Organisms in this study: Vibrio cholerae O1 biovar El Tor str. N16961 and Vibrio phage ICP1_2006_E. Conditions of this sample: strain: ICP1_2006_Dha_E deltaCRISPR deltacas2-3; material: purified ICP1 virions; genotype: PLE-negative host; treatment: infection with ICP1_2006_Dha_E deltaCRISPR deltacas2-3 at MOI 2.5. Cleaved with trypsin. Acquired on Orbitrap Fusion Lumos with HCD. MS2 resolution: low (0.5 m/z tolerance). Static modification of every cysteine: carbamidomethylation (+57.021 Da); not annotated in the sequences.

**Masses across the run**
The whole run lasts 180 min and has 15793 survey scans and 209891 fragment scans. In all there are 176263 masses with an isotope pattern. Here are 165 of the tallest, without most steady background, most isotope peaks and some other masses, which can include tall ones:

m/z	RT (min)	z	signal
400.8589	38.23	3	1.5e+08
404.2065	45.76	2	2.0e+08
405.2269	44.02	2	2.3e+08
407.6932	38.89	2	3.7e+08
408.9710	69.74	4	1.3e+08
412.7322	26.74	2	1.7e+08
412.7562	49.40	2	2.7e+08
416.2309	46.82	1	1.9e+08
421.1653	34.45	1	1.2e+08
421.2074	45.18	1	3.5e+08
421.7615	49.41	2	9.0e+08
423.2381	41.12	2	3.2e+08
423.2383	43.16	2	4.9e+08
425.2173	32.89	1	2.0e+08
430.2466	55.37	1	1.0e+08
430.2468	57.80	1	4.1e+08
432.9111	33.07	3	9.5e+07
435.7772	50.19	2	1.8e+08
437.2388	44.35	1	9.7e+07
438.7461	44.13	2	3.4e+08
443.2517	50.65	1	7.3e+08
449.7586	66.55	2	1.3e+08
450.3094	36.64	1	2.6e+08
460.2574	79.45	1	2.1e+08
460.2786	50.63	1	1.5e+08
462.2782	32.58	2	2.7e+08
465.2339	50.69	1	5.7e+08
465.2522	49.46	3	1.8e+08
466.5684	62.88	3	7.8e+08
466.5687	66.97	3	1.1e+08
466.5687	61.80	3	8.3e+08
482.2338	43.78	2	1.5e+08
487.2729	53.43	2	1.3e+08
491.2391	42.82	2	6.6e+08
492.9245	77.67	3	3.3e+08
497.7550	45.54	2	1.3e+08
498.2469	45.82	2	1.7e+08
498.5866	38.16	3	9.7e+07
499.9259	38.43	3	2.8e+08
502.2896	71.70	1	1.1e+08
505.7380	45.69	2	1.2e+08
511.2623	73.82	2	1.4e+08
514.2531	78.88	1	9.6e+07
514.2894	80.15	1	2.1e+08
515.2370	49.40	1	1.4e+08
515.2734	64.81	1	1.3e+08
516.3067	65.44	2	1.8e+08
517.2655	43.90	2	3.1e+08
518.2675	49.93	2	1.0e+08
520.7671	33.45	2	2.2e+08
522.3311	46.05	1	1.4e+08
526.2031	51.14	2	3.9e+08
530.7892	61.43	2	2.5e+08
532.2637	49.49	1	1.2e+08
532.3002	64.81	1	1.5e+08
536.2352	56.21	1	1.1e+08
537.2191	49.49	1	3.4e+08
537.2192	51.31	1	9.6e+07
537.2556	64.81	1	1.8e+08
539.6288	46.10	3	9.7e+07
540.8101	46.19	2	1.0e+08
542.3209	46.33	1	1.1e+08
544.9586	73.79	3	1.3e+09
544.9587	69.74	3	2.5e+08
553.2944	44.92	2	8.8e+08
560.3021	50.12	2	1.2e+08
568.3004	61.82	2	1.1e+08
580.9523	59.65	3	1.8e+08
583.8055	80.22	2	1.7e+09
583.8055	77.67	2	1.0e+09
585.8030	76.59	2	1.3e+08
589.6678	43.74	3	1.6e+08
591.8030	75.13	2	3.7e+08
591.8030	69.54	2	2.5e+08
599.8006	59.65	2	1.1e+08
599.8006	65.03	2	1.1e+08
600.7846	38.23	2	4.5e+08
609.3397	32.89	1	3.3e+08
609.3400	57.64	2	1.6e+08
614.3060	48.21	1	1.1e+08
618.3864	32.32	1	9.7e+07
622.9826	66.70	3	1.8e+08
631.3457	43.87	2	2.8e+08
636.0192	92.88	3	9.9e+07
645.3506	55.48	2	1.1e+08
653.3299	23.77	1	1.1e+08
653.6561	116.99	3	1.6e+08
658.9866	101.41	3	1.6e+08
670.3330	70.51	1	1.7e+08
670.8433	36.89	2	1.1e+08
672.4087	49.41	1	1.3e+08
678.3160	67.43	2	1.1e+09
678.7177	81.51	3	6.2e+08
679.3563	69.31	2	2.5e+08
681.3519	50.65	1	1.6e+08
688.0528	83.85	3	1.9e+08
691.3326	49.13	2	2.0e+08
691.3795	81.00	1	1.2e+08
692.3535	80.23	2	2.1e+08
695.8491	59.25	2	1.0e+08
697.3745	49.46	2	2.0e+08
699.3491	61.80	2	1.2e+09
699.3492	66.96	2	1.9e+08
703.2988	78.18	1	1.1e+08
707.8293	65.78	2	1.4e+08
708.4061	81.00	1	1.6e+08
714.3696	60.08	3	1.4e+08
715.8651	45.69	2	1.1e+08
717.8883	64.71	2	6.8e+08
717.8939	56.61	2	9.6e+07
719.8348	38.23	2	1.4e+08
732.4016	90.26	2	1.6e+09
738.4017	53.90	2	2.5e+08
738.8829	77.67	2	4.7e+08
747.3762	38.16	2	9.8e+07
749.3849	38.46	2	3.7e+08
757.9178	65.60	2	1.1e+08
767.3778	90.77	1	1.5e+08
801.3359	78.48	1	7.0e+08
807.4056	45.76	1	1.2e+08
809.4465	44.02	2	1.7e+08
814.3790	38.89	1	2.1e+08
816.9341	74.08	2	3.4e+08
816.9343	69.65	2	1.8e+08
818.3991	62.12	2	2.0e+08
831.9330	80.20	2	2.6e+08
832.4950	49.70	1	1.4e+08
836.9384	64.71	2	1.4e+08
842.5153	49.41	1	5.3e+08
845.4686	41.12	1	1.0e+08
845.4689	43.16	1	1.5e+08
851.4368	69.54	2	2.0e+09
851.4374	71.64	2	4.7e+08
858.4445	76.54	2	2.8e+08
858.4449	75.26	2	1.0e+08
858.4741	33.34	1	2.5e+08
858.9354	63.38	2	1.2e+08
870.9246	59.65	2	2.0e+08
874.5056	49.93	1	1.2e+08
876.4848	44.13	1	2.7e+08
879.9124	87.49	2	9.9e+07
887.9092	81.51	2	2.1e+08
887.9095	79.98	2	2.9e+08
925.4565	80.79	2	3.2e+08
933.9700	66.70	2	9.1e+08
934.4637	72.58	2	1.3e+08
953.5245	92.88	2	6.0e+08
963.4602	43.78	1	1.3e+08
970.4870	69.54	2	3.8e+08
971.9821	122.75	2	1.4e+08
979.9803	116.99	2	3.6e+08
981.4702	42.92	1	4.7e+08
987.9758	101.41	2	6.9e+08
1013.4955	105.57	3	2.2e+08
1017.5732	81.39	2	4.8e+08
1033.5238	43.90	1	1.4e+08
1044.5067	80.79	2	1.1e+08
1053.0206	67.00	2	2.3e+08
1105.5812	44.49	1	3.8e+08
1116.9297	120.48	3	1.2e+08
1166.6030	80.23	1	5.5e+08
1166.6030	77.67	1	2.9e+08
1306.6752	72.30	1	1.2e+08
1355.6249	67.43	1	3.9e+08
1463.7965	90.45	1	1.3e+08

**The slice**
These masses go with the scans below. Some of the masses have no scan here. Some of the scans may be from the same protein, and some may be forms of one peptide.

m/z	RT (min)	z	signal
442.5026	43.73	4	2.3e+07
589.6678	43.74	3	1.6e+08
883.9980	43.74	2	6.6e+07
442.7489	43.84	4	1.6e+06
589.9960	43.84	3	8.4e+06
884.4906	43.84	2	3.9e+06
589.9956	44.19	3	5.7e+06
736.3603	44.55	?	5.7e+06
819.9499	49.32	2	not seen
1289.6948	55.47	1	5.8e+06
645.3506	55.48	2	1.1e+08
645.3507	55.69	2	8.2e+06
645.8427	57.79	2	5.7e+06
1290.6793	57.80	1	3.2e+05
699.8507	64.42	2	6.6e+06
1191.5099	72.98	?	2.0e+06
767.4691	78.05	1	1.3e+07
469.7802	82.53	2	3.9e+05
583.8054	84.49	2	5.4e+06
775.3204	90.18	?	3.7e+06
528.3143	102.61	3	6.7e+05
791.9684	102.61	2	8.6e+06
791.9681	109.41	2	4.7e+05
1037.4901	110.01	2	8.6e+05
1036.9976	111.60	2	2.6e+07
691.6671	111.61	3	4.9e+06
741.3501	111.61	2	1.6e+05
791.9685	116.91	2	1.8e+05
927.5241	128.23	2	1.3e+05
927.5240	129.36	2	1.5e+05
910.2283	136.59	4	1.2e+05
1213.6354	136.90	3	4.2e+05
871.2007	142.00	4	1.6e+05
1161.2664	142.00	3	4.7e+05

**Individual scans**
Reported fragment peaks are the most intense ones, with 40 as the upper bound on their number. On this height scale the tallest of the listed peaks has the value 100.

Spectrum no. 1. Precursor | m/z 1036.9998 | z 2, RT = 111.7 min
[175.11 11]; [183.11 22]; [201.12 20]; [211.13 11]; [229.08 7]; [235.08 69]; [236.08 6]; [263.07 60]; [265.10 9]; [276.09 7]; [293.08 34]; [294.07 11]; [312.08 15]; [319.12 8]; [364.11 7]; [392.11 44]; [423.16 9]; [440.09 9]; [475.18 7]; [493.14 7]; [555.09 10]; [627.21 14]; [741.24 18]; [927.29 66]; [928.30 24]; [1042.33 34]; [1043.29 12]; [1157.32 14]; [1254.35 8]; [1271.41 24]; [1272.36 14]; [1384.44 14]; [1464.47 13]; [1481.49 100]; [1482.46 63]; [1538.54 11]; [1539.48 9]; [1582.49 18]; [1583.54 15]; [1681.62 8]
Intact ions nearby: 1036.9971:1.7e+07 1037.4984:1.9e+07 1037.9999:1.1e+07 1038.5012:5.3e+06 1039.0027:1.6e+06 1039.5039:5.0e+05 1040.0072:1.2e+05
Proposed sequence: VYEVTPLNDDWNGFFTR [0.99]
Annotation: 175.11: y1+ | 235.08: a2+ | 263.07: b2+ | 276.09: y2+ | 364.11: a3+ | 392.11: b3+ | 423.16: y3+ | 627.21: y5+ | 741.24: y6+ | 927.29: y7+ | 928.30: y7+ M+1 | 1042.33: y8+ | 1043.29: y8+ M+1 | 1157.32: y9+ | 1254.35: y10-NH3+ | 1271.41: y10+ | 1272.36: y10+ M+1 | 1384.44: y11+ | 1464.47: y12-NH3+ | 1481.49: y12+ | 1482.46: y12+ M+1 | 1582.49: y13+ | 1583.54: y13+ M+1 | 1681.62: y14+

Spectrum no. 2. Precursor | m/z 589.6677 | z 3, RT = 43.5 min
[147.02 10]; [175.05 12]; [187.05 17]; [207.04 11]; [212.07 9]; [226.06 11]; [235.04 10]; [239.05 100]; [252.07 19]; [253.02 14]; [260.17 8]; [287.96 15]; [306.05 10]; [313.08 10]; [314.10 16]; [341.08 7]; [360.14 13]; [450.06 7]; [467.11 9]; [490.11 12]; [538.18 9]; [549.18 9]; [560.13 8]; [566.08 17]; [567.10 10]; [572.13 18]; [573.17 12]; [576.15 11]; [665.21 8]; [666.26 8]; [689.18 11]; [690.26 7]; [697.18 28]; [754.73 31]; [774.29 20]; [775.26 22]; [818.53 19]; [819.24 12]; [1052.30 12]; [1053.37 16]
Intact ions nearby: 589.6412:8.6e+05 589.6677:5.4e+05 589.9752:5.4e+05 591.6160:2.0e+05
Proposed sequence: HNGTGVVVTKPNTTTLK [0.90]
Annotation: 147.02: y1+ | 235.04: b2-NH3+ | 252.07: b2+ | 260.17: y2+ | 450.06: b5-NH3+ | 467.11: b5+ | 538.18: a6+ or y16-H2O+++ | 549.18: b6-NH3+ | 566.08: b6+ | 665.21: b7+ | 754.73: b15++ | 774.29: y7+

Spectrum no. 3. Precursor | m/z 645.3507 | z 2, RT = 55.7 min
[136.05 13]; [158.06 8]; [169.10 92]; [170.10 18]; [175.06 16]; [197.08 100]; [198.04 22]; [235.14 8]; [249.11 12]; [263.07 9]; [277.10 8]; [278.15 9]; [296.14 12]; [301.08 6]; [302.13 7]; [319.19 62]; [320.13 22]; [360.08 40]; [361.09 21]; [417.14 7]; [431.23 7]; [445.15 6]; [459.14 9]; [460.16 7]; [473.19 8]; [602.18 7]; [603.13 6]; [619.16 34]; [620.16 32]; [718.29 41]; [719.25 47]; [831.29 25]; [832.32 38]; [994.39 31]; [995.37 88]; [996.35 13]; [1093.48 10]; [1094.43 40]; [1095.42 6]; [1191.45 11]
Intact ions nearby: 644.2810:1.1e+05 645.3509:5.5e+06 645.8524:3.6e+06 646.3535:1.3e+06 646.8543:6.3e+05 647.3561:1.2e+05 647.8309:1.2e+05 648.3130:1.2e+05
Proposed sequence: VPVYIVGQDGSR [0.99]
Annotation: 136.05: imm(Y) | 158.06: y1-NH3+ | 169.10: a2+ | 175.06: y1+ | 197.08: b2+ | 278.15: b3-H2O+ | 296.14: b3+ | 302.13: y3-NH3+ | 319.19: y3+ | 360.08: y7++ | 417.14: y4-NH3+ | 431.23: a4+ | 459.14: b4+ | 602.18: y6-NH3+ | 619.16: y6+ | 718.29: y7+ | 831.29: y8+ | 994.39: y9+ | 1093.48: y10+

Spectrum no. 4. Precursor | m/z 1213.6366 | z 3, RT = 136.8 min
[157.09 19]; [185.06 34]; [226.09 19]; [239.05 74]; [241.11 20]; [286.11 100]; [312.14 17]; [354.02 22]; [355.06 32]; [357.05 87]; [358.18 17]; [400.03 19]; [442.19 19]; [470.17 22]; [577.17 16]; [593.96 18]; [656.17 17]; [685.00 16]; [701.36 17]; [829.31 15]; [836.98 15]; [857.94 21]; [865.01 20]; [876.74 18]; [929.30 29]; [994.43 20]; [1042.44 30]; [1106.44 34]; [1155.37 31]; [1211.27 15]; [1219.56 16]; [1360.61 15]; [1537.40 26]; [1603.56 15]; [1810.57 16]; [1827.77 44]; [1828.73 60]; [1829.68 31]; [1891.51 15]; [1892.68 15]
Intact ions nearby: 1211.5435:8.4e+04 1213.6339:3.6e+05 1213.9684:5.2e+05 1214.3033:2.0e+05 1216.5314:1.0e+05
Proposed sequence: GDLALPSSLGFFEIEGLPQENGFIITNM[+15.9949]TLGGKR via the M+1 peak [0.60]
Annotation: 157.09: y1-H2O+ | 286.11: b3+ | 357.05: b4+ | 358.18: b4+ M+1 | 400.03: y4-NH3+ | 442.19: a5+ | 470.17: b5+ | 865.01: b17-H2O++ | 994.43: y18-NH3++ or y18-H2O++ | 1106.44: y10+ | 1219.56: y11+

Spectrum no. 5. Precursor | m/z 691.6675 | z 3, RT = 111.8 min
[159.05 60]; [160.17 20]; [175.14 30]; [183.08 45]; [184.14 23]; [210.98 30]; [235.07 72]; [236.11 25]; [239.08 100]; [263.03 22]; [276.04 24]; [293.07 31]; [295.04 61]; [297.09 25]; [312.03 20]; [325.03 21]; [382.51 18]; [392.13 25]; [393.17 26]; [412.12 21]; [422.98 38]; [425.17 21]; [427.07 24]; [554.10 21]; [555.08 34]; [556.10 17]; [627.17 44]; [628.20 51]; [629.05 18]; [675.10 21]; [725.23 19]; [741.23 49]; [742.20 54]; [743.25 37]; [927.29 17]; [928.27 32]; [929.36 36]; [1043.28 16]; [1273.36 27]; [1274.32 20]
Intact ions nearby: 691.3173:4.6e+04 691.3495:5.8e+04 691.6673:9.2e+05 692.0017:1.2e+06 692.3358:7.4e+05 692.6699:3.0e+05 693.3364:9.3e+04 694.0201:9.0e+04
The same neutral mass as scan 1, at another charge and at about the same time. Recurring here: scan 1's b2+, b3+, y1+, y2+, y3+, y5+, y6+ and y7+.
Proposed sequence: VYEVTPLNDDWNGFFTR [0.99]
Annotation: 159.05: imm(W) | 175.14: y1+ | 235.07: a2+ | 263.03: b2+ | 276.04: y2+ | 392.13: b3+ | 422.98: y3+ | 627.17: y5+ | 741.23: y6+ | 927.29: y7+

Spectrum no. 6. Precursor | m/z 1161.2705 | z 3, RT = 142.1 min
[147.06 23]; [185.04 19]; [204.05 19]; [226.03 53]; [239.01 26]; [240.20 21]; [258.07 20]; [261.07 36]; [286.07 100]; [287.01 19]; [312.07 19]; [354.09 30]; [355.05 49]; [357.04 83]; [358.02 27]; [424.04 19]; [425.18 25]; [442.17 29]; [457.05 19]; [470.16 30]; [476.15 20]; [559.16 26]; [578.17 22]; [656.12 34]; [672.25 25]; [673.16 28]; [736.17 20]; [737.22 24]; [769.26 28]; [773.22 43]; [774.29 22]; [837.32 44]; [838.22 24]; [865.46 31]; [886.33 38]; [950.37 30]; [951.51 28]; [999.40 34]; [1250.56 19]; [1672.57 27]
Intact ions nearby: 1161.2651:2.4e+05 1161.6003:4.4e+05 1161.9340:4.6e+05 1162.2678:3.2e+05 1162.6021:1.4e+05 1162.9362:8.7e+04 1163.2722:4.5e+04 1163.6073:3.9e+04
Proposed sequence: GDLALPSSLGFFEIEGLPQENGFIITNM[+15.9949]TLGGK [0.90]
Annotation: 147.06: y1+ | 204.05: y2+ | 258.07: a3+ | 261.07: y3+ | 286.07: b3+ | 357.04: b4+ | 358.02: b4+ M+1 | 442.17: a5+ | 470.16: b5+ | 476.15: y9++ | 736.17: y7+ | 837.32: y8+ | 838.22: y8+ M+1 | 950.37: y9+ | 1250.56: y12-NH3+

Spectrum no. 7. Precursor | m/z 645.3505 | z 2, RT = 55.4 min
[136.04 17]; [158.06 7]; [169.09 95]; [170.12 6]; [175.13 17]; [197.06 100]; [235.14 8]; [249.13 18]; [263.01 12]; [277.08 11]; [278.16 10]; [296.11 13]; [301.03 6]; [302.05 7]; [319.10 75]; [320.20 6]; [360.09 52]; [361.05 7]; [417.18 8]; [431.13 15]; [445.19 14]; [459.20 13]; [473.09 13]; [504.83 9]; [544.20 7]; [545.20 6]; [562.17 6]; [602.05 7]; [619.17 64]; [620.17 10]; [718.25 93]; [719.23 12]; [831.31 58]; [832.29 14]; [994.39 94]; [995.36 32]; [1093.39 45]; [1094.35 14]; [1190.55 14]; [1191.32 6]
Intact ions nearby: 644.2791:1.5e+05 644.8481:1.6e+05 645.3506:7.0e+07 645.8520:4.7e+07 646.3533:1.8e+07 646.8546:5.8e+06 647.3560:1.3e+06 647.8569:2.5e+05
The same precursor as scan 3 and at about the same time. Recurring here: that scan's y1+, y3+, y6+, y7+, y7++, y8+, y9+ and y10+.
Proposed sequence: VPVYIVGQDGSR [0.99]
Annotation: 136.04: imm(Y) | 158.06: y1-NH3+ | 169.09: a2+ | 175.13: y1+ | 197.06: b2+ | 296.11: b3+ | 302.05: y3-NH3+ | 319.10: y3+ | 360.09: y7++ | 417.18: y4-NH3+ | 431.13: a4+ | 459.20: b4+ | 562.17: y5+ | 602.05: y6-NH3+ | 619.17: y6+ | 620.17: y6+ M+1 | 718.25: y7+ | 719.23: y7+ M+1 | 831.31: y8+ | 832.29: y8+ M+1 | 994.39: y9+ | 995.36: y9+ M+1 | 1093.39: y10+ | 1094.35: y10+ M+1 | 1190.55: y11+

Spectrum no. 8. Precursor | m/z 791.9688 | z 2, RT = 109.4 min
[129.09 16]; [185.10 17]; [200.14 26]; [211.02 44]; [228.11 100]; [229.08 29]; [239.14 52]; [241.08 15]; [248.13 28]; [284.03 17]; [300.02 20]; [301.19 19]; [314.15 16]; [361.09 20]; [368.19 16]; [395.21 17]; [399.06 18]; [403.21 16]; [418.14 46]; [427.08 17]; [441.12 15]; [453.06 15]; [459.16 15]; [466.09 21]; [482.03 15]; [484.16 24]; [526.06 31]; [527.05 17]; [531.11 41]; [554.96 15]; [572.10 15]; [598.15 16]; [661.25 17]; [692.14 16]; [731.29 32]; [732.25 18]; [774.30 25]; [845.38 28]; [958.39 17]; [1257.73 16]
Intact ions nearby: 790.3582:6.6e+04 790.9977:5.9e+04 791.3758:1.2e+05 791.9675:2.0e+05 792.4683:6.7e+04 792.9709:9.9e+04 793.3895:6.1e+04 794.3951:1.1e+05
Proposed sequence: VQVNNAILAELGITK [0.99]
Annotation: 129.09: y1-H2O+ | 200.14: a2+ | 211.02: b2-NH3+ | 228.11: b2+ | 248.13: y2+ | 361.09: y3+ | 418.14: y4+ | 441.12: b4+ | 531.11: y5+ | 554.96: b5+ | 572.10: y11++ | 598.15: a6+ | 731.29: y7+ | 732.25: y7+ M+1

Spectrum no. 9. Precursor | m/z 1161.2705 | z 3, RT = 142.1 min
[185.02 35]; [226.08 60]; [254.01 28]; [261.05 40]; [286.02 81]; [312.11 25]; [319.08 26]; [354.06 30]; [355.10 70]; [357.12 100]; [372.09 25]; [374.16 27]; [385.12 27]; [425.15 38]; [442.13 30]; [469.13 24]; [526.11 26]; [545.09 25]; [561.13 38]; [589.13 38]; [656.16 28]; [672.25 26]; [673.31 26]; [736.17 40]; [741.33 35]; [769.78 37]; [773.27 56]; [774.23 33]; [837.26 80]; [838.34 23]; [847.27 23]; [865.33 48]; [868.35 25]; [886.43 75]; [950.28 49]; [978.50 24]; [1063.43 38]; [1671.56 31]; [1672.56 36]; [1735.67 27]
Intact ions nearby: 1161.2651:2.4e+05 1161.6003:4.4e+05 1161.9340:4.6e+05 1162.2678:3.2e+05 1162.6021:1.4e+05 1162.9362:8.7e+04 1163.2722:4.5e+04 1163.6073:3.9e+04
The same precursor as scan 6 and at about the same time. Recurring here: that scan's b3+, b4+, y3+, y7+, y8+ and y9+.
Proposed sequence: GDLALPSSLGFFEIEGLPQENGFIITNM[+15.9949]TLGGK [0.90]
Annotation: 261.05: y3+ | 286.02: b3+ | 357.12: b4+ | 374.16: y4+ | 442.13: a5+ | 736.17: y7+ | 741.33: b8+ | 837.26: y8+ | 838.34: y8+ M+1 | 868.35: y16++ | 950.28: y9+ | 1063.43: y10+ | 1735.67: y16+

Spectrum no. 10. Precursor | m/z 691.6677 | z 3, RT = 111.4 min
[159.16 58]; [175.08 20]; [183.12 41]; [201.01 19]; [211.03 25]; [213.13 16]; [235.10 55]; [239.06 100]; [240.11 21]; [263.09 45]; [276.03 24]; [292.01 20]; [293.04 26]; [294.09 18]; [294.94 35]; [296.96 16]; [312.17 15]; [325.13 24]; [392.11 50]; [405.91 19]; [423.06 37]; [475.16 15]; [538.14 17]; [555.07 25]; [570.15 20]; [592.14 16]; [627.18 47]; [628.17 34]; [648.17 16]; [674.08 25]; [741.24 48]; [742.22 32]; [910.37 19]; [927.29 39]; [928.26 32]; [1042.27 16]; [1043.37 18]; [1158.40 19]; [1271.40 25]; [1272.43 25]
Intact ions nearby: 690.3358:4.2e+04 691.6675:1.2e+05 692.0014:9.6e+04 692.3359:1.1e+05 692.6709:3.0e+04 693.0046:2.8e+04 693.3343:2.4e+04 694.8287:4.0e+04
Same precursor as scan 5 and at about the same time. Shared peaks include scan 5's b2+, b3+, y1+, y2+, y3+, y5+, y6+ and y7+.
Proposed sequence: VYEVTPLNDDWNGFFTR [0.99]
Annotation: 159.16: imm(W) | 175.08: y1+ | 235.10: a2+ | 263.09: b2+ | 276.03: y2+ | 392.11: b3+ | 423.06: y3+ | 570.15: y4+ | 592.14: b5+ | 627.18: y5+ | 741.24: y6+ | 910.37: y7-NH3+ | 927.29: y7+ | 1042.27: y8+ | 1271.40: y10+

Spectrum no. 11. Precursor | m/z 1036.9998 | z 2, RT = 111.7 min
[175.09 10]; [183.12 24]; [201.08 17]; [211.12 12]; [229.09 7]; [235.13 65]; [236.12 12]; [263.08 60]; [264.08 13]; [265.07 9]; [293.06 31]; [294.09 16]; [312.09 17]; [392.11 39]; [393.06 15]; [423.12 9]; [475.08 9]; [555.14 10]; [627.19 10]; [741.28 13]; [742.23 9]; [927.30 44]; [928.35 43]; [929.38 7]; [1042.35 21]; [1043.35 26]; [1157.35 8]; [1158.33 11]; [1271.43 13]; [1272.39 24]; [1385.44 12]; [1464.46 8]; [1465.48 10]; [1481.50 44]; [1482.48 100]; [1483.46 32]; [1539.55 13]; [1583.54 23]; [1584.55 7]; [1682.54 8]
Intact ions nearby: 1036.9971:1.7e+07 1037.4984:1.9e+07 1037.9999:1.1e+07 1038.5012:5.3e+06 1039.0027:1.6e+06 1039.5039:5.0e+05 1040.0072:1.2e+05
The same precursor as scan 1 and at about the same time. Shared peaks include scan 1's y3+, y5+, y6+, y7+, y8+, y9+, y10+ and y12+.
Proposed sequence: VYEVTPLNDDWNGFFTR [0.99]
Annotation: 175.09: y1+ | 235.13: a2+ | 263.08: b2+ | 392.11: b3+ | 423.12: y3+ | 627.19: y5+ | 741.28: y6+ | 927.30: y7+ | 1042.35: y8+ | 1157.35: y9+ | 1271.43: y10+ | 1464.46: y12-NH3+ | 1481.50: y12+

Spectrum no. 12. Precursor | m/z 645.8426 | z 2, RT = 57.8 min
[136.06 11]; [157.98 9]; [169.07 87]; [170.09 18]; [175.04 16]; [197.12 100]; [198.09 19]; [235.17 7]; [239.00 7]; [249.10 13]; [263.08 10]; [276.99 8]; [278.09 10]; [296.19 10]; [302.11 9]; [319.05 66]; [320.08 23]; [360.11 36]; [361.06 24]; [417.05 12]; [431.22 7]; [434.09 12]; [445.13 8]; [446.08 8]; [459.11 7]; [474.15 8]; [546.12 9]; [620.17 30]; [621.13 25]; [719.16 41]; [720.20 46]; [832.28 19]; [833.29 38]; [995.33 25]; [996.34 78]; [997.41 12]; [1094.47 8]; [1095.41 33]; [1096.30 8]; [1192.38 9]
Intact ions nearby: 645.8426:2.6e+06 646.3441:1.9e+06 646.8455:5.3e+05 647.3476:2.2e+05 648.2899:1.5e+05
Relative to scan 3, this peptide measures about 0.98 Da heavier. Recurring here: that scan's b2+, b3+, b4+, y1+, y3+ and y7++.
Proposed sequence: VPVYIVGQ[+0.9840]DGSR [0.95]
Annotation: 136.06: imm(Y) | 157.98: y1-NH3+ | 169.07: a2+ | 175.04: y1+ | 197.12: b2+ | 278.09: b3-H2O+ | 296.19: b3+ | 319.05: y3+ | 360.11: y7++ | 417.05: y4-NH3+ | 431.22: a4+ | 434.09: y4+ | 459.11: b4+ | 546.12: y5-NH3+ | 620.17: y6+ | 719.16: y7+ | 832.28: y8+ | 995.33: y9+ | 1094.47: y10+

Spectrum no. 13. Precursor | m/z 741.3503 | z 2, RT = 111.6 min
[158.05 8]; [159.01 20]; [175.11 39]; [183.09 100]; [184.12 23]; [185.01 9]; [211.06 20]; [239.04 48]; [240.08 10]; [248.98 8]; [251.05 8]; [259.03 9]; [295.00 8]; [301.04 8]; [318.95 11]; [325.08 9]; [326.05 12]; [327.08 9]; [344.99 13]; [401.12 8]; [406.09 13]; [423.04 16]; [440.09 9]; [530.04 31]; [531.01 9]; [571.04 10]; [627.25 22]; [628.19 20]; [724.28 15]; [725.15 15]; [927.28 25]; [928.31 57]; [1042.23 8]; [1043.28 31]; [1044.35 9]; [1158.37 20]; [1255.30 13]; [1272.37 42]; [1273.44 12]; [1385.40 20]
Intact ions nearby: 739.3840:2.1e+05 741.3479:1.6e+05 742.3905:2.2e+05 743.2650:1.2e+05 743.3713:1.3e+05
Relative to scan 5, this peptide measures about 591.29 Da lighter. The two peak together, so the shorter may have broken off the longer in the ion source. Shared peaks include scan 5's y1+, y5+ and y7+.
Proposed sequence: PLNDDWNGFFTR [0.99]
Annotation: 158.05: y1-NH3+ | 159.01: imm(W) | 175.11: y1+ | 183.09: a2+ | 211.06: b2+ | 259.03: y2-NH3+ | 325.08: b3+ | 406.09: y3-NH3+ | 423.04: y3+ or b4-NH3+ | 440.09: b4+ | 627.25: y5+ | 724.28: b6-NH3+ or y6-NH3+ | 927.28: y7+

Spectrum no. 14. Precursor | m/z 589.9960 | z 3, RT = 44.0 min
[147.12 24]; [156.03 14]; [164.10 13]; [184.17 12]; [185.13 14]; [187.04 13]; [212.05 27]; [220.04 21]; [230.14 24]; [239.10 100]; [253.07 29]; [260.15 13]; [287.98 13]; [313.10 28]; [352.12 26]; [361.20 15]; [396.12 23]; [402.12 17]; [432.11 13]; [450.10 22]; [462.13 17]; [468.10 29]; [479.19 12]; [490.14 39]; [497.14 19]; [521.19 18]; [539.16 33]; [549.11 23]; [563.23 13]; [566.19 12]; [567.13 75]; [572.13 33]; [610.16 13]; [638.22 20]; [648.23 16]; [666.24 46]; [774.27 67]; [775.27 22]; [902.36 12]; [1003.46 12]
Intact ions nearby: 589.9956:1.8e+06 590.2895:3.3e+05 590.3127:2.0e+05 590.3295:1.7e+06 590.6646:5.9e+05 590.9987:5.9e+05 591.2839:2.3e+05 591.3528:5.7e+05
Against scan 2, the neutral mass is about 0.98 Da heavier. Recurring here: that scan's y1+, y2+ and y7+.
Proposed sequence: HN[+0.9840]GTGVVVTKPNTTTLK [0.98]
Annotation: 147.12: y1+ | 253.07: b2+ | 260.15: y2+ | 361.20: y3+ | 450.10: b5-H2O+ | 462.13: y4+ | 468.10: b5+ | 539.16: a6+ | 549.11: b6-H2O+ | 563.23: y5+ | 567.13: b6+ | 638.22: a7+ | 648.23: b7-H2O+ | 666.24: b7+ | 774.27: y7+ | 775.27: y7+ M+1 | 902.36: y8+ | 1003.46: y9+

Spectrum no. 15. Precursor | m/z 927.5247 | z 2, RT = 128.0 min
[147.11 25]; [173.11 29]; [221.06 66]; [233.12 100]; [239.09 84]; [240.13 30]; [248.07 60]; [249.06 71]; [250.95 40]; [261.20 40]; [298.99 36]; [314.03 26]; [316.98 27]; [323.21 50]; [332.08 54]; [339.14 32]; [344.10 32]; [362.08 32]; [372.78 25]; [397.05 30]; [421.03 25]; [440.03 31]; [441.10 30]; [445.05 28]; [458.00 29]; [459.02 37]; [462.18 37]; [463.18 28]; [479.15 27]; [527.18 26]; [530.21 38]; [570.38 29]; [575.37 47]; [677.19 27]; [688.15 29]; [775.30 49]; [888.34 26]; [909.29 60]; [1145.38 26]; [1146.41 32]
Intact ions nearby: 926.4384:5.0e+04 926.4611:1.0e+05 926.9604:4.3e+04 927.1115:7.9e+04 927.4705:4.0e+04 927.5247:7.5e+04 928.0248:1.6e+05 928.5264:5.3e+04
Proposed sequence: LFTFTVEQLSLIDVTK [0.99]
Annotation: 147.11: y1+ | 233.12: a2+ | 248.07: y2+ | 261.20: b2+ | 344.10: b3-H2O+ | 362.08: b3+ | 445.05: y8++ or y4-NH3+ | 462.18: y4+ | 575.37: y5+ | 688.15: y6+ | 775.30: y7+ | 888.34: y8+ | 1145.38: y10+

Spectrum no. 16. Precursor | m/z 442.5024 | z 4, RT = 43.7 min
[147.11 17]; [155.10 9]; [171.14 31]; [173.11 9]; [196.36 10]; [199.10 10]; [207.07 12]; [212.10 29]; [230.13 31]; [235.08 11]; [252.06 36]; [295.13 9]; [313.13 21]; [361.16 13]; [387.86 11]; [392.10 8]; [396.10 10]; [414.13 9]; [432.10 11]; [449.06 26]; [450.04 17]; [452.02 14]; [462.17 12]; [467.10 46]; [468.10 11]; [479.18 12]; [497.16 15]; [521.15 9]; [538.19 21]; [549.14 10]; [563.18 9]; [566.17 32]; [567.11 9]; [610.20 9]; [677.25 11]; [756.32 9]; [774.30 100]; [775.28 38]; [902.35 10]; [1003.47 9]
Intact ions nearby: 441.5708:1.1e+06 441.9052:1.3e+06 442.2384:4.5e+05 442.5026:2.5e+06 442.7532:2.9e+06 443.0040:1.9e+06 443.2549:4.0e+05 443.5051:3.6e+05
The same neutral mass as scan 2, in a different charge state and at about the same time. The peaks in common include that scan's b2+, b5+, b6+, y1+ and y7+.
Proposed sequence: HNGTGVVVTKPNTTTLK [0.99]
Annotation: 147.11: y1+ | 155.10: b3++ | 235.08: b2-NH3+ | 252.06: b2+ | 361.16: y3+ | 387.86: y7++ | 392.10: b4-H2O+ | 449.06: b5-H2O+ | 452.02: y8++ | 462.17: y4+ | 467.10: b5+ | 468.10: b5+ M+1 | 497.16: b10++ | 538.19: a6+ or y16-H2O+++ | 549.14: b6-NH3+ | 563.18: y5+ | 566.17: b6+ | 567.11: b6+ M+1 | 677.25: y6+ | 756.32: y7-H2O+ | 774.30: y7+ | 775.28: y7+ M+1 | 902.35: y8+ | 1003.47: y9+

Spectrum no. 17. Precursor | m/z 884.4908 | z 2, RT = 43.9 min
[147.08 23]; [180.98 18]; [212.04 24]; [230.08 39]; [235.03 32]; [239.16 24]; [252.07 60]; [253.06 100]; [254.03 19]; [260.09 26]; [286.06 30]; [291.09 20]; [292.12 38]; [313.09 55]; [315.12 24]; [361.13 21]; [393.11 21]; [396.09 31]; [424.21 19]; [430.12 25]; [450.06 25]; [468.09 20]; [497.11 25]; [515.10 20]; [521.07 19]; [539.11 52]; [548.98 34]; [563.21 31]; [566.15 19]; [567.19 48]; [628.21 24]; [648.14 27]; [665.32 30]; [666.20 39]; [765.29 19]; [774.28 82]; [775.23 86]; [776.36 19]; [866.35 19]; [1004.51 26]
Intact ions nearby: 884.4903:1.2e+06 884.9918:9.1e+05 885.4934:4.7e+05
Same neutral mass as scan 14, in a different charge state and at about the same time. Recurring here: scan 14's b5+, b6+, b7+, y1+, y2+, y3+, y5+ and y7+.
Proposed sequence: HN[+0.9840]GTGVVVTKPNTTTLK [0.95]
Annotation: 147.08: y1+ | 235.03: b2-H2O+ | 253.06: b2+ | 260.09: y2+ | 361.13: y3+ | 393.11: b4-H2O+ | 450.06: b5-H2O+ | 468.09: b5+ | 539.11: a6+ | 563.21: y5+ | 567.19: b6+ | 648.14: b7-H2O+ | 666.20: b7+ | 765.29: b8+ | 774.28: y7+ | 866.35: b9+

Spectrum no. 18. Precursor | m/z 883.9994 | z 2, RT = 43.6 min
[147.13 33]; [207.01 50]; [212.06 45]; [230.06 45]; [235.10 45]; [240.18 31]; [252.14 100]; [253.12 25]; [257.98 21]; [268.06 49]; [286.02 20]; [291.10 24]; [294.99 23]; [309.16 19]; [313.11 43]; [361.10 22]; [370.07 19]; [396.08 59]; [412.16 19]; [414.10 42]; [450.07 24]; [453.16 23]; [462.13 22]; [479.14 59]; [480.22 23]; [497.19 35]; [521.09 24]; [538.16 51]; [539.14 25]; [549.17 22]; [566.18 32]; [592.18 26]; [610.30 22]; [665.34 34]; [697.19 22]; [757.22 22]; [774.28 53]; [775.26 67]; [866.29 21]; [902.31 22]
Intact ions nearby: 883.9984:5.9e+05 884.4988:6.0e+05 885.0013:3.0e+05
Same neutral mass as scan 2, at another charge and at about the same time. The peaks in common include scan 2's b2+, b6+, b7+ and y1+.
Proposed sequence: HNGTGVVVTKPNTTTLK [0.99]
Annotation: 147.13: y1+ | 235.10: b2-NH3+ | 252.14: b2+ | 291.10: b3-H2O+ | 309.16: b3+ | 361.10: y3+ | 450.07: b5-NH3+ | 549.17: b6-NH3+ | 566.18: b6+ | 665.34: b7+

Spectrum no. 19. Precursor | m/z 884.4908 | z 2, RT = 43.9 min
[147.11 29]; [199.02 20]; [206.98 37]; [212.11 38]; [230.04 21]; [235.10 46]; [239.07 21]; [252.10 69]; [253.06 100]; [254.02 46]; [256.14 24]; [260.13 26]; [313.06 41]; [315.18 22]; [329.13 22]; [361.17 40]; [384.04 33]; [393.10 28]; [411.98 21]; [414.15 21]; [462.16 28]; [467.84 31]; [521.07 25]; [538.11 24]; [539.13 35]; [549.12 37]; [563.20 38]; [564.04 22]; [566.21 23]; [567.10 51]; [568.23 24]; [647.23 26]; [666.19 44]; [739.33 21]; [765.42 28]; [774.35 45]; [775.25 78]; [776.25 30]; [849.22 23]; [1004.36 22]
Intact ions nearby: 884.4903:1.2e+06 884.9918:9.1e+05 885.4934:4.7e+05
The same precursor as scan 17 and at about the same time. Recurring here: that scan's b6+, b7+, b8+, y1+, y2+, y3+, y5+ and y7+.
Proposed sequence: HN[+0.9840]GTGVVVTKPNTTTLK [0.90]
Annotation: 147.11: y1+ | 235.10: b2-H2O+ | 253.06: b2+ | 260.13: y2+ | 361.17: y3+ | 393.10: b4-H2O+ | 462.16: y4+ | 539.13: a6+ | 549.12: b6-H2O+ | 563.20: y5+ | 567.10: b6+ | 568.23: b6+ M+1 | 666.19: b7+ | 765.42: b8+ | 774.35: y7+ | 849.22: b9-NH3+

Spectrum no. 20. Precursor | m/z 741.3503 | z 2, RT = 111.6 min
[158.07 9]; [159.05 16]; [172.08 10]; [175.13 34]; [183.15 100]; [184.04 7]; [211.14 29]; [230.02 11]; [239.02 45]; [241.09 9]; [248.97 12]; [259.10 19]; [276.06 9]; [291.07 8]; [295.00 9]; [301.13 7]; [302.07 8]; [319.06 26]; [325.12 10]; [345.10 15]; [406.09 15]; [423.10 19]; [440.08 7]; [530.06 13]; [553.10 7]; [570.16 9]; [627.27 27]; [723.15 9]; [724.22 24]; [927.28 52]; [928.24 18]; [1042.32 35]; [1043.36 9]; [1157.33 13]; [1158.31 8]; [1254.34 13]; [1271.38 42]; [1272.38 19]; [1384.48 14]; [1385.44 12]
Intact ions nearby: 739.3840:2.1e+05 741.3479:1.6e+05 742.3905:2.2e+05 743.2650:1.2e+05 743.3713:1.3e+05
The same precursor as scan 13 and at about the same time. Recurring here: that scan's b2+, b3+, b4+, y1+, y5+ and y7+.
Proposed sequence: PLNDDWNGFFTR [0.99]
Annotation: 159.05: imm(W) | 175.13: y1+ | 183.15: a2+ | 211.14: b2+ | 259.10: y2-NH3+ | 276.06: y2+ | 325.12: b3+ | 406.09: y3-NH3+ | 423.10: y3+ or b4-NH3+ | 440.08: b4+ | 553.10: y4-NH3+ | 570.16: y4+ | 627.27: y5+ | 723.15: b6-H2O+ | 724.22: y6-NH3+ or b6-NH3+ | 927.28: y7+ | 928.24: y7+ M+1 | 1042.32: y8+ | 1043.36: y8+ M+1 | 1157.33: y9+ | 1158.31: y9+ M+1 | 1254.34: y10-NH3+ | 1271.38: y10+ | 1272.38: y10+ M+1 | 1384.48: y11+ | 1385.44: y11+ M+1

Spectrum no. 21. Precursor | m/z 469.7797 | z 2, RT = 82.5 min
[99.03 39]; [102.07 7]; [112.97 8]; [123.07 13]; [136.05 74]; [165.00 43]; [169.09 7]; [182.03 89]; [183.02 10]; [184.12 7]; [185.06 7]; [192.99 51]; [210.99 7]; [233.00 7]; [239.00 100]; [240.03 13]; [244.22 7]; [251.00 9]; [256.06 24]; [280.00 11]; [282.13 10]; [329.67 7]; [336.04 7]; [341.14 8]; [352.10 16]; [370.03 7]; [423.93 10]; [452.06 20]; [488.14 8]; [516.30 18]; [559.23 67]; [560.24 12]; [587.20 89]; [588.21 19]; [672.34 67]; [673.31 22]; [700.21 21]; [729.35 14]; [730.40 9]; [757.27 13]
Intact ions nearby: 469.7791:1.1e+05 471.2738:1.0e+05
Proposed sequence: VRIFAIGY [0.99]
Annotation: 136.05: imm(Y) | 182.03: y1+ | 239.00: y2+ | 256.06: b2+ | 341.14: a3+ | 352.10: y3+ or b3-NH3+ | 488.14: a4+ | 516.30: b4+ | 587.20: b5+ | 588.21: b5+ M+1 | 700.21: b6+ | 729.35: a7+ | 757.27: b7+

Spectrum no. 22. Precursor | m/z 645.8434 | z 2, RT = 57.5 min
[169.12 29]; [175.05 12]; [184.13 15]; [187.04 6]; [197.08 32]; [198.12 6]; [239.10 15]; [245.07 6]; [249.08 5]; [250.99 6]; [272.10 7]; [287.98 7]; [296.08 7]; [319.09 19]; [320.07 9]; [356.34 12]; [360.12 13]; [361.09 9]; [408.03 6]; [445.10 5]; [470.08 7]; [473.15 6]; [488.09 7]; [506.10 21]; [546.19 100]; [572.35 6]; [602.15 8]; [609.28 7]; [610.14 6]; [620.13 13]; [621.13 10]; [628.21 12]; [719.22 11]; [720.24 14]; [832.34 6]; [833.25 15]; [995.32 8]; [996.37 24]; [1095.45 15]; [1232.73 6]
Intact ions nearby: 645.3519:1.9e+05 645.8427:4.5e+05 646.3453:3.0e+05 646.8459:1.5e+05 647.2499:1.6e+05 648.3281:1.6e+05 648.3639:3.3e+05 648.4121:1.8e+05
The same precursor as scan 12 and at about the same time. The peaks in common include that scan's b3+, y1+, y3+, y6+, y7+, y7++, y8+ and y9+.
Proposed sequence: VPVYIVGQ[+0.9840]DGSR [0.95]
Annotation: 169.12: a2+ | 175.05: y1+ | 197.08: b2+ | 245.07: y2-NH3+ | 296.08: b3+ | 319.09: y3+ | 360.12: y7++ | 546.19: y5-NH3+ | 572.35: b5+ | 602.15: y6-H2O+ | 620.13: y6+ | 719.22: y7+ | 832.34: y8+ | 995.32: y9+

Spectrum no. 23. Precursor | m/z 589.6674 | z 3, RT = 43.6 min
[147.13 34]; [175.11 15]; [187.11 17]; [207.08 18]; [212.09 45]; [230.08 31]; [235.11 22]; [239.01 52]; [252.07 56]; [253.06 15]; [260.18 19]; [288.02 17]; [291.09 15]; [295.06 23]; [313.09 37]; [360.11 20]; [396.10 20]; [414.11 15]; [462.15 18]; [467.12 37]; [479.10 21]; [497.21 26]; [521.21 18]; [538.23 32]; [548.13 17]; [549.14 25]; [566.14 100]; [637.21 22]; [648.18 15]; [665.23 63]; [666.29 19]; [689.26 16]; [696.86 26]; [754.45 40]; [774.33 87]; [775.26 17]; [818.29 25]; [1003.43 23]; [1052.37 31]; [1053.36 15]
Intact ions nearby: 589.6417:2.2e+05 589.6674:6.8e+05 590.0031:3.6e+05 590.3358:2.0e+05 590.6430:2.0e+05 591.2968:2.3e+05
The same neutral mass as scan 16, at another charge and at about the same time. Recurring here: scan 16's b2+, b5+, b6+, b10++, y1+, y4+, y7+ and y9+.
Proposed sequence: HNGTGVVVTKPNTTTLK [0.99]
Annotation: 147.13: y1+ | 252.07: b2+ | 260.18: y2+ | 291.09: b3-H2O+ | 462.15: y4+ | 467.12: b5+ | 497.21: b10++ | 548.13: b6-H2O+ | 549.14: b6-NH3+ | 566.14: b6+ | 637.21: a7+ | 648.18: b7-NH3+ | 665.23: b7+ | 666.29: b7+ M+1 | 754.45: b15++ | 774.33: y7+ | 775.26: y7+ M+1 | 1003.43: y9+

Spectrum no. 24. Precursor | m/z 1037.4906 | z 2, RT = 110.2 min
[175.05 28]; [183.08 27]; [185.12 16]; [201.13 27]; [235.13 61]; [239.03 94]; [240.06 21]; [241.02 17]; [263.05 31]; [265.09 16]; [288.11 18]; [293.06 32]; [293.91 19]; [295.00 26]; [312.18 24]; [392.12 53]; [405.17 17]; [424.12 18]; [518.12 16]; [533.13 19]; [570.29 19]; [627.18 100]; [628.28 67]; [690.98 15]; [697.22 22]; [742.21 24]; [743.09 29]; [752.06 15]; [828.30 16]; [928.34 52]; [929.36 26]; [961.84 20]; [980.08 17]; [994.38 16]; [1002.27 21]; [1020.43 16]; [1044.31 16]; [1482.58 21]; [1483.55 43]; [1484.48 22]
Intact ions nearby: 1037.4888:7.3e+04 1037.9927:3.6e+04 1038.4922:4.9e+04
Relative to scan 1, the neutral mass is about 0.98 Da heavier. Recurring here: that scan's b2+, b3+, y1+ and y5+.
Proposed sequence: VYEVTPLNDDWN[+0.9840]GFFTR [0.90]
Annotation: 175.05: y1+ | 235.13: a2+ | 263.05: b2+ | 392.12: b3+ | 405.17: y3-H2O+ | 570.29: y4+ | 627.18: y5+ | 742.21: y6+ | 928.34: y7+ | 929.36: y7+ M+1 | 1482.58: y12+

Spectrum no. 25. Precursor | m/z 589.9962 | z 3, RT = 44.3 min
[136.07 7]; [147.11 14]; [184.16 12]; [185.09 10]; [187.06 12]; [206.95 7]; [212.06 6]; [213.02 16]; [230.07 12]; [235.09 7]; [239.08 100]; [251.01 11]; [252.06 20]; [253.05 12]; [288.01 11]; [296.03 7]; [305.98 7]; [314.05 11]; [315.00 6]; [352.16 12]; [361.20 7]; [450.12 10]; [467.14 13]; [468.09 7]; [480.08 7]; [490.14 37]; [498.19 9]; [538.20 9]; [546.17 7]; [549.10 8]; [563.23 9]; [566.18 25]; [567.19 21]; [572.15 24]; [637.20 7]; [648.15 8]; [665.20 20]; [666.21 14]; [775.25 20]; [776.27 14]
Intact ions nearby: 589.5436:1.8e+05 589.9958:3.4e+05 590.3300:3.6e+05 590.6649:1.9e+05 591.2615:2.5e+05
The same neutral mass as scan 17, at another charge and at about the same time. A modification may sit on another residue here, which would move the fragments between the two sites. Recurring here: that scan's y1+, y3+ and y5+.
Proposed sequence: HNGTGVVVTKPN[+0.9840]TTTLK [0.55] / HN[+0.9840]GTGVVVTKPNTTTLK [0.40]
These differ only in where the modification sits.
Annotation under the best match: 147.11: y1+ | 235.09: b2-NH3+ | 252.06: b2+ | 361.20: y3+ | 450.12: b5-NH3+ | 467.14: b5+ | 549.10: b6-NH3+ | 563.23: y5+ | 566.18: b6+ | 637.20: a7+ | 648.15: b7-NH3+ | 665.20: b7+ | 775.25: y7+

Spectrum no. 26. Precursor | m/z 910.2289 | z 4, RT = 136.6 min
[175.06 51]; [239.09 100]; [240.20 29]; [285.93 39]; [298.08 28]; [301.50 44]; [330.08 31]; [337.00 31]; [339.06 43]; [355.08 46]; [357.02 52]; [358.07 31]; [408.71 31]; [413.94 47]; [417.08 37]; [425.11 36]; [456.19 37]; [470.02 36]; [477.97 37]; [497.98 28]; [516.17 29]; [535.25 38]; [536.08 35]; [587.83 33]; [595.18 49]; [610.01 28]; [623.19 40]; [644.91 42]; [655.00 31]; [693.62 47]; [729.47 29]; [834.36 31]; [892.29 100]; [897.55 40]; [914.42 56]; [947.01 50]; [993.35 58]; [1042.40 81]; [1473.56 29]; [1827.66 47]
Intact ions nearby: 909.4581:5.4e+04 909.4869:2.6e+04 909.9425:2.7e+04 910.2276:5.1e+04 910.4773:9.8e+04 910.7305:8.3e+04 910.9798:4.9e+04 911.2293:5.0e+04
Against scan 6, this peptide measures about 156.10 Da heavier. Shared peaks include that scan's b3+, b4+ and b5+. Shifted by that mass: that scan's y3+ to 417.08 (y4+ here), y7+ to 892.29 (y8+ here), y8+ to 993.35 (y9+ here).
Proposed sequence: GDLALPSSLGFFEIEGLPQENGFIITNM[+15.9949]TLGGKR [0.90]
Annotation: 175.06: y1+ | 285.93: b3+ | 357.02: b4+ | 417.08: y4+ | 470.02: b5+ | 610.01: y11++ | 892.29: y8+ | 993.35: y9+

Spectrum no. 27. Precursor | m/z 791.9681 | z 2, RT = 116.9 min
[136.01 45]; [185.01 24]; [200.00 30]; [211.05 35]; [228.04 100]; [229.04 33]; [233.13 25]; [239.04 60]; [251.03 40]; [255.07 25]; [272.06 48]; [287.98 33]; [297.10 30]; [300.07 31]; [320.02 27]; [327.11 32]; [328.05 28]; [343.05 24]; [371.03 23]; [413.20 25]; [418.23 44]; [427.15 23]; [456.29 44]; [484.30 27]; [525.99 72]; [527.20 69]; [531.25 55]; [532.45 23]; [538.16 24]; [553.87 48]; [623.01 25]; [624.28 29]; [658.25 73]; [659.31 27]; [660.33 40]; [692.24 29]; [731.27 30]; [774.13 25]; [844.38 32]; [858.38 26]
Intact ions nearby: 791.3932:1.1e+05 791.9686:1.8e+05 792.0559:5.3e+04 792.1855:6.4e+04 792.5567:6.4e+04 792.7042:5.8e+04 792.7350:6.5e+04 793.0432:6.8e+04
The same precursor as scan 8, but 7 min later. Shared peaks include that scan's b2+, y4+, y5+ and y7+.
Proposed sequence: VQVNNAILAELGITK [0.99]
Annotation: 200.00: a2+ | 211.05: b2-NH3+ | 228.04: b2+ | 327.11: b3+ | 343.05: y3-H2O+ | 413.20: a4+ | 418.23: y4+ | 531.25: y5+ | 538.16: b5-NH3+ | 660.33: y6+ | 731.27: y7+ | 844.38: y8+

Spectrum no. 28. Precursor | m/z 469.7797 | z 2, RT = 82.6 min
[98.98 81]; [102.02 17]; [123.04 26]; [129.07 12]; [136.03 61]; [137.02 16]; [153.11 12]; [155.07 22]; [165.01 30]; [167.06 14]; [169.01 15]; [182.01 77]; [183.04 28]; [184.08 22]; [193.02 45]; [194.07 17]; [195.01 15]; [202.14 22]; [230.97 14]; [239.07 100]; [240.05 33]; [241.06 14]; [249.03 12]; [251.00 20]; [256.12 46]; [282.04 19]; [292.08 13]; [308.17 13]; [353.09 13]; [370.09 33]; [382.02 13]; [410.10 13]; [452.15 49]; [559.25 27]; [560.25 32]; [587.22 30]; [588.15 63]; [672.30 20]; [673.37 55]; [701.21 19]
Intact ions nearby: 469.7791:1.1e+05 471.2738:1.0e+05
Same precursor as scan 21 and at about the same time. The peaks in common include scan 21's b2+, b5+, y1+ and y2+.
Proposed sequence: VRIFAIGY [0.99]
Annotation: 136.03: imm(Y) | 182.01: y1+ | 239.07: y2+ | 256.12: b2+ | 587.22: b5+

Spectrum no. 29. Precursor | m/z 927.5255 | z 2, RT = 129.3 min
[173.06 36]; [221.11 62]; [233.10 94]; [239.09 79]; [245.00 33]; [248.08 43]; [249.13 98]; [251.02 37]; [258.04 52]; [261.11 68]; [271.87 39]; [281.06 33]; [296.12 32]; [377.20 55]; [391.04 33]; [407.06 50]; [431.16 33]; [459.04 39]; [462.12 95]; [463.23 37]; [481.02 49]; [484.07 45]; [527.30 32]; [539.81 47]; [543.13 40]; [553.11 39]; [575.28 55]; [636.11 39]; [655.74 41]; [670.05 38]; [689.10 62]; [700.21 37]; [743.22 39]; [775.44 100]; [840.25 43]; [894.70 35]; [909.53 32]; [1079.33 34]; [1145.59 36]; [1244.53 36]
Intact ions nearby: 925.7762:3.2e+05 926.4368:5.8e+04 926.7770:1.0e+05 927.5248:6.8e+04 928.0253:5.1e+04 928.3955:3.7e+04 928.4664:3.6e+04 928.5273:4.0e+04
The same precursor as scan 15. Recurring here: scan 15's b2+, y2+, y4+, y5+, y7+ and y10+.
Proposed sequence: LFTFTVEQLSLIDVTK [0.90]
Annotation: 233.10: a2+ | 248.08: y2+ | 261.11: b2+ | 462.12: y4+ | 463.23: y4+ M+1 | 575.28: y5+ | 775.44: y7+ | 1145.59: y10+ | 1244.53: y11+

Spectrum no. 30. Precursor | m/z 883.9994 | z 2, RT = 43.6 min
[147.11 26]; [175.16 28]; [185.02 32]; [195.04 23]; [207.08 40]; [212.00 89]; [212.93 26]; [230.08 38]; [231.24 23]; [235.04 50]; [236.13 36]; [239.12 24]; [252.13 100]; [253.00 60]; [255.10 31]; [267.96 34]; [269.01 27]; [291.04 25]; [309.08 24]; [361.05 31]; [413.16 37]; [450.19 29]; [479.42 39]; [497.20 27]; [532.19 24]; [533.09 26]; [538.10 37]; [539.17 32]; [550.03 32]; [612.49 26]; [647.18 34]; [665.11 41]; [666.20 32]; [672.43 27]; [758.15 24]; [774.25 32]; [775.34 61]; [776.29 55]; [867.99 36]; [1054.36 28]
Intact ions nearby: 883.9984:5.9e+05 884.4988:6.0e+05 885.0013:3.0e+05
Same precursor as scan 18 and at about the same time. The peaks in common include scan 18's b2+, b3+, b7+, y1+ and y3+.
Proposed sequence: HNGTGVVVTKPNTTTLK [0.90]
Annotation: 147.11: y1+ | 252.13: b2+ | 291.04: b3-H2O+ | 309.08: b3+ | 361.05: y3+ | 450.19: b5-NH3+ | 497.20: b10++ | 647.18: b7-H2O+ | 665.11: b7+ | 758.15: y15++ | 774.25: y7+

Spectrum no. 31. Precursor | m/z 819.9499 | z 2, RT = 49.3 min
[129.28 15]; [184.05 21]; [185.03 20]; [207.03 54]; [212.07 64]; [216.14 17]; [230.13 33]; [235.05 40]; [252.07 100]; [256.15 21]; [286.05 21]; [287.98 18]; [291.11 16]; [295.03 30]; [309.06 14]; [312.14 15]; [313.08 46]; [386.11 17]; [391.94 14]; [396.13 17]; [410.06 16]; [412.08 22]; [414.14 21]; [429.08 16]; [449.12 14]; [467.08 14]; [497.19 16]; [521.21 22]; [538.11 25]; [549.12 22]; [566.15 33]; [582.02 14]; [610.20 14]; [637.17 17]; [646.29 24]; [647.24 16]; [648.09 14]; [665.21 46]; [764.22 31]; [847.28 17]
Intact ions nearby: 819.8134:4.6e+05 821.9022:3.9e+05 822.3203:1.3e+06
Compared with scan 23, this peptide measures about 128.10 Da lighter. Shared peaks include that scan's b2+, b5+, b6+ and b7+. Moved by the same mass: that scan's y7+ to 646.29 (y6+ here).
Proposed sequence: HNGTGVVVTKPNTTTL [0.99]
Annotation: 235.05: b2-NH3+ | 252.07: b2+ | 291.11: b3-H2O+ | 309.06: b3+ | 391.94: b4-H2O+ | 410.06: b4+ | 449.12: b5-H2O+ | 467.08: b5+ | 538.11: a6+ | 549.12: y5+ or b6-NH3+ | 566.15: b6+ | 637.17: a7+ | 646.29: y6+ | 665.21: b7+ | 764.22: b8+ | 847.28: b9-H2O+

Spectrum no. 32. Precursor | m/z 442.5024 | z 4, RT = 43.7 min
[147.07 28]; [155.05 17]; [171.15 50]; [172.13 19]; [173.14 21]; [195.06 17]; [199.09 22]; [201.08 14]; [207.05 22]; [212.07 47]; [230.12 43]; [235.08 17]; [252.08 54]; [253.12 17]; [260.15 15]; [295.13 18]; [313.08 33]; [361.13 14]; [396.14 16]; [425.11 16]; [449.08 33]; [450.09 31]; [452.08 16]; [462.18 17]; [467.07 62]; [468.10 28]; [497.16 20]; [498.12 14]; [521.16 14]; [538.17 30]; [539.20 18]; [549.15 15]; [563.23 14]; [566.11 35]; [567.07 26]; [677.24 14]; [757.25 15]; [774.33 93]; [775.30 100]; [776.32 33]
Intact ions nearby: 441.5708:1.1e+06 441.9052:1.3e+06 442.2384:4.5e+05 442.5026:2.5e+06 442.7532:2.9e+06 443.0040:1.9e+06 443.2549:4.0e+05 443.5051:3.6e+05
Same precursor as scan 16 and at about the same time. The peaks in common include scan 16's b6+, b10++, y1+, y3+, y4+, y5+, y6+ and y7+.
Proposed sequence: HNGTGVVVTKPNTTTLK [0.99]
Annotation: 147.07: y1+ | 155.05: b3++ | 235.08: b2-NH3+ | 252.08: b2+ | 260.15: y2+ | 361.13: y3+ | 449.08: b5-H2O+ | 462.18: y4+ | 467.07: b5+ | 497.16: b10++ | 538.17: a6+ or y16-H2O+++ | 549.15: b6-NH3+ | 563.23: y5+ | 566.11: b6+ | 677.24: y6+ | 774.33: y7+

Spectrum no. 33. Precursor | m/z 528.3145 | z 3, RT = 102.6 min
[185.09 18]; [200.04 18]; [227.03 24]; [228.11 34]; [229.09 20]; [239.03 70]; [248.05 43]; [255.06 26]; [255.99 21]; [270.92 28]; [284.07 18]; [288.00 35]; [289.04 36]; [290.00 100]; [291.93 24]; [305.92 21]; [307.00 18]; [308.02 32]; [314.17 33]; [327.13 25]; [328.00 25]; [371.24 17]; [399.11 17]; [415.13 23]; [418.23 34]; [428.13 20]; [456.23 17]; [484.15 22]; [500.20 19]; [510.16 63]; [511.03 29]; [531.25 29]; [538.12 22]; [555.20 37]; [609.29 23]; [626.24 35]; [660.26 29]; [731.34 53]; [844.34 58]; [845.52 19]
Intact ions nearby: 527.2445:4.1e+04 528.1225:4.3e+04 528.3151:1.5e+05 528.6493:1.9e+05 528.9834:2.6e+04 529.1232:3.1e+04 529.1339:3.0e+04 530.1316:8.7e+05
Same neutral mass as scan 27, in a different charge state, but 14 min earlier. Shared peaks include scan 27's b2+, b3+, y4+, y5+, y6+, y7+ and y8+.
Proposed sequence: VQVNNAILAELGITK [0.99]
Annotation: 200.04: a2+ | 228.11: b2+ | 248.05: y2+ | 327.13: b3+ | 418.23: y4+ | 531.25: y5+ | 538.12: b5-NH3+ | 555.20: b5+ | 609.29: b6-NH3+ | 626.24: b6+ | 660.26: y6+ | 731.34: y7+ | 844.34: y8+ | 845.52: y8+ M+1

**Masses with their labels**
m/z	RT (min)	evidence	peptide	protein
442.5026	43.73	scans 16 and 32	HNGTGVVVTKPNTTTLK	ORF70
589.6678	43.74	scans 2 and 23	HNGTGVVVTKPNTTTLK	ORF70
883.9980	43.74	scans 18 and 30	HNGTGVVVTKPNTTTLK	ORF70
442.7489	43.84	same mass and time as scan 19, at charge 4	HN[+0.9840]GTGVVVTKPNTTTLK	ORF70
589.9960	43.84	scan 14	HN[+0.9840]GTGVVVTKPNTTTLK	ORF70
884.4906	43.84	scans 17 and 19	HN[+0.9840]GTGVVVTKPNTTTLK	ORF70
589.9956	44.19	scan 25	HNGTGVVVTKPN[+0.9840]TTTLK (site uncertain)	ORF70
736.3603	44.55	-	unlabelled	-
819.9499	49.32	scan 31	HNGTGVVVTKPNTTTL	ORF70
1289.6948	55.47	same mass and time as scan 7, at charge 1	VPVYIVGQDGSR	ORF70
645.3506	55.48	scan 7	VPVYIVGQDGSR	ORF70
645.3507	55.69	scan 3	VPVYIVGQDGSR	ORF70
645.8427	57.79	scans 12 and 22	VPVYIVGQ[+0.9840]DGSR	ORF70
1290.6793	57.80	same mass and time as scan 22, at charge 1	VPVYIVGQ[+0.9840]DGSR	ORF70
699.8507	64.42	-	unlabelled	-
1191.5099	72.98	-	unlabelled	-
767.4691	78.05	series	likely an ethoxylated polymer, in a series with steps of C2H4O	-
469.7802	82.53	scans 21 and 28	VRIFAIGY	ORF70
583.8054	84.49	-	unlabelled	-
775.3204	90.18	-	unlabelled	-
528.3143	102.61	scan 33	VQVNNAILAELGITK	ORF70
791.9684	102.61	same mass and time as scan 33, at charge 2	VQVNNAILAELGITK	ORF70
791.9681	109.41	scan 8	VQVNNAILAELGITK	ORF70
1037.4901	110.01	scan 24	VYEVTPLNDDWN[+0.9840]GFFTR	ORF70
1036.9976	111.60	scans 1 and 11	VYEVTPLNDDWNGFFTR	ORF70
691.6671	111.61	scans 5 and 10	VYEVTPLNDDWNGFFTR	ORF70
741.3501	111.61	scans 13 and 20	PLNDDWNGFFTR	ORF70
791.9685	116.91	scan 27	VQVNNAILAELGITK	ORF70
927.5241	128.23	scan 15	LFTFTVEQLSLIDVTK	ORF70
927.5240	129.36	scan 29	LFTFTVEQLSLIDVTK	ORF70
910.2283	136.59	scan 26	GDLALPSSLGFFEIEGLPQENGFIITNM[+15.9949]TLGGKR	ORF70
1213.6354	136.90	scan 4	GDLALPSSLGFFEIEGLPQENGFIITNM[+15.9949]TLGGKR via the M+1 peak (uncertain)	ORF70, if the peptide is right
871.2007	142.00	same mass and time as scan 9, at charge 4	GDLALPSSLGFFEIEGLPQENGFIITNM[+15.9949]TLGGK	ORF70
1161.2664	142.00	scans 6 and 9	GDLALPSSLGFFEIEGLPQENGFIITNM[+15.9949]TLGGK	ORF70

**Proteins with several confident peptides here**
- Scans 1, 2, 3, 5, 6, 7, 8, 9, 10, 11, 12, 13, 14, 15, 16, 17, 18, 19, 20, 21, 22, 23, 24, 25, 26, 27, 28, 29, 30, 31, 32 and 33: 10 peptides of Uncharacterized protein ORF70 (ORF70, F1D192, Vibrio phage ICP1). These scans cover residues 93-109, 165-192, 197-228, 245-278 and 348-355 of its 355 residues. Scan 4 may belong here too.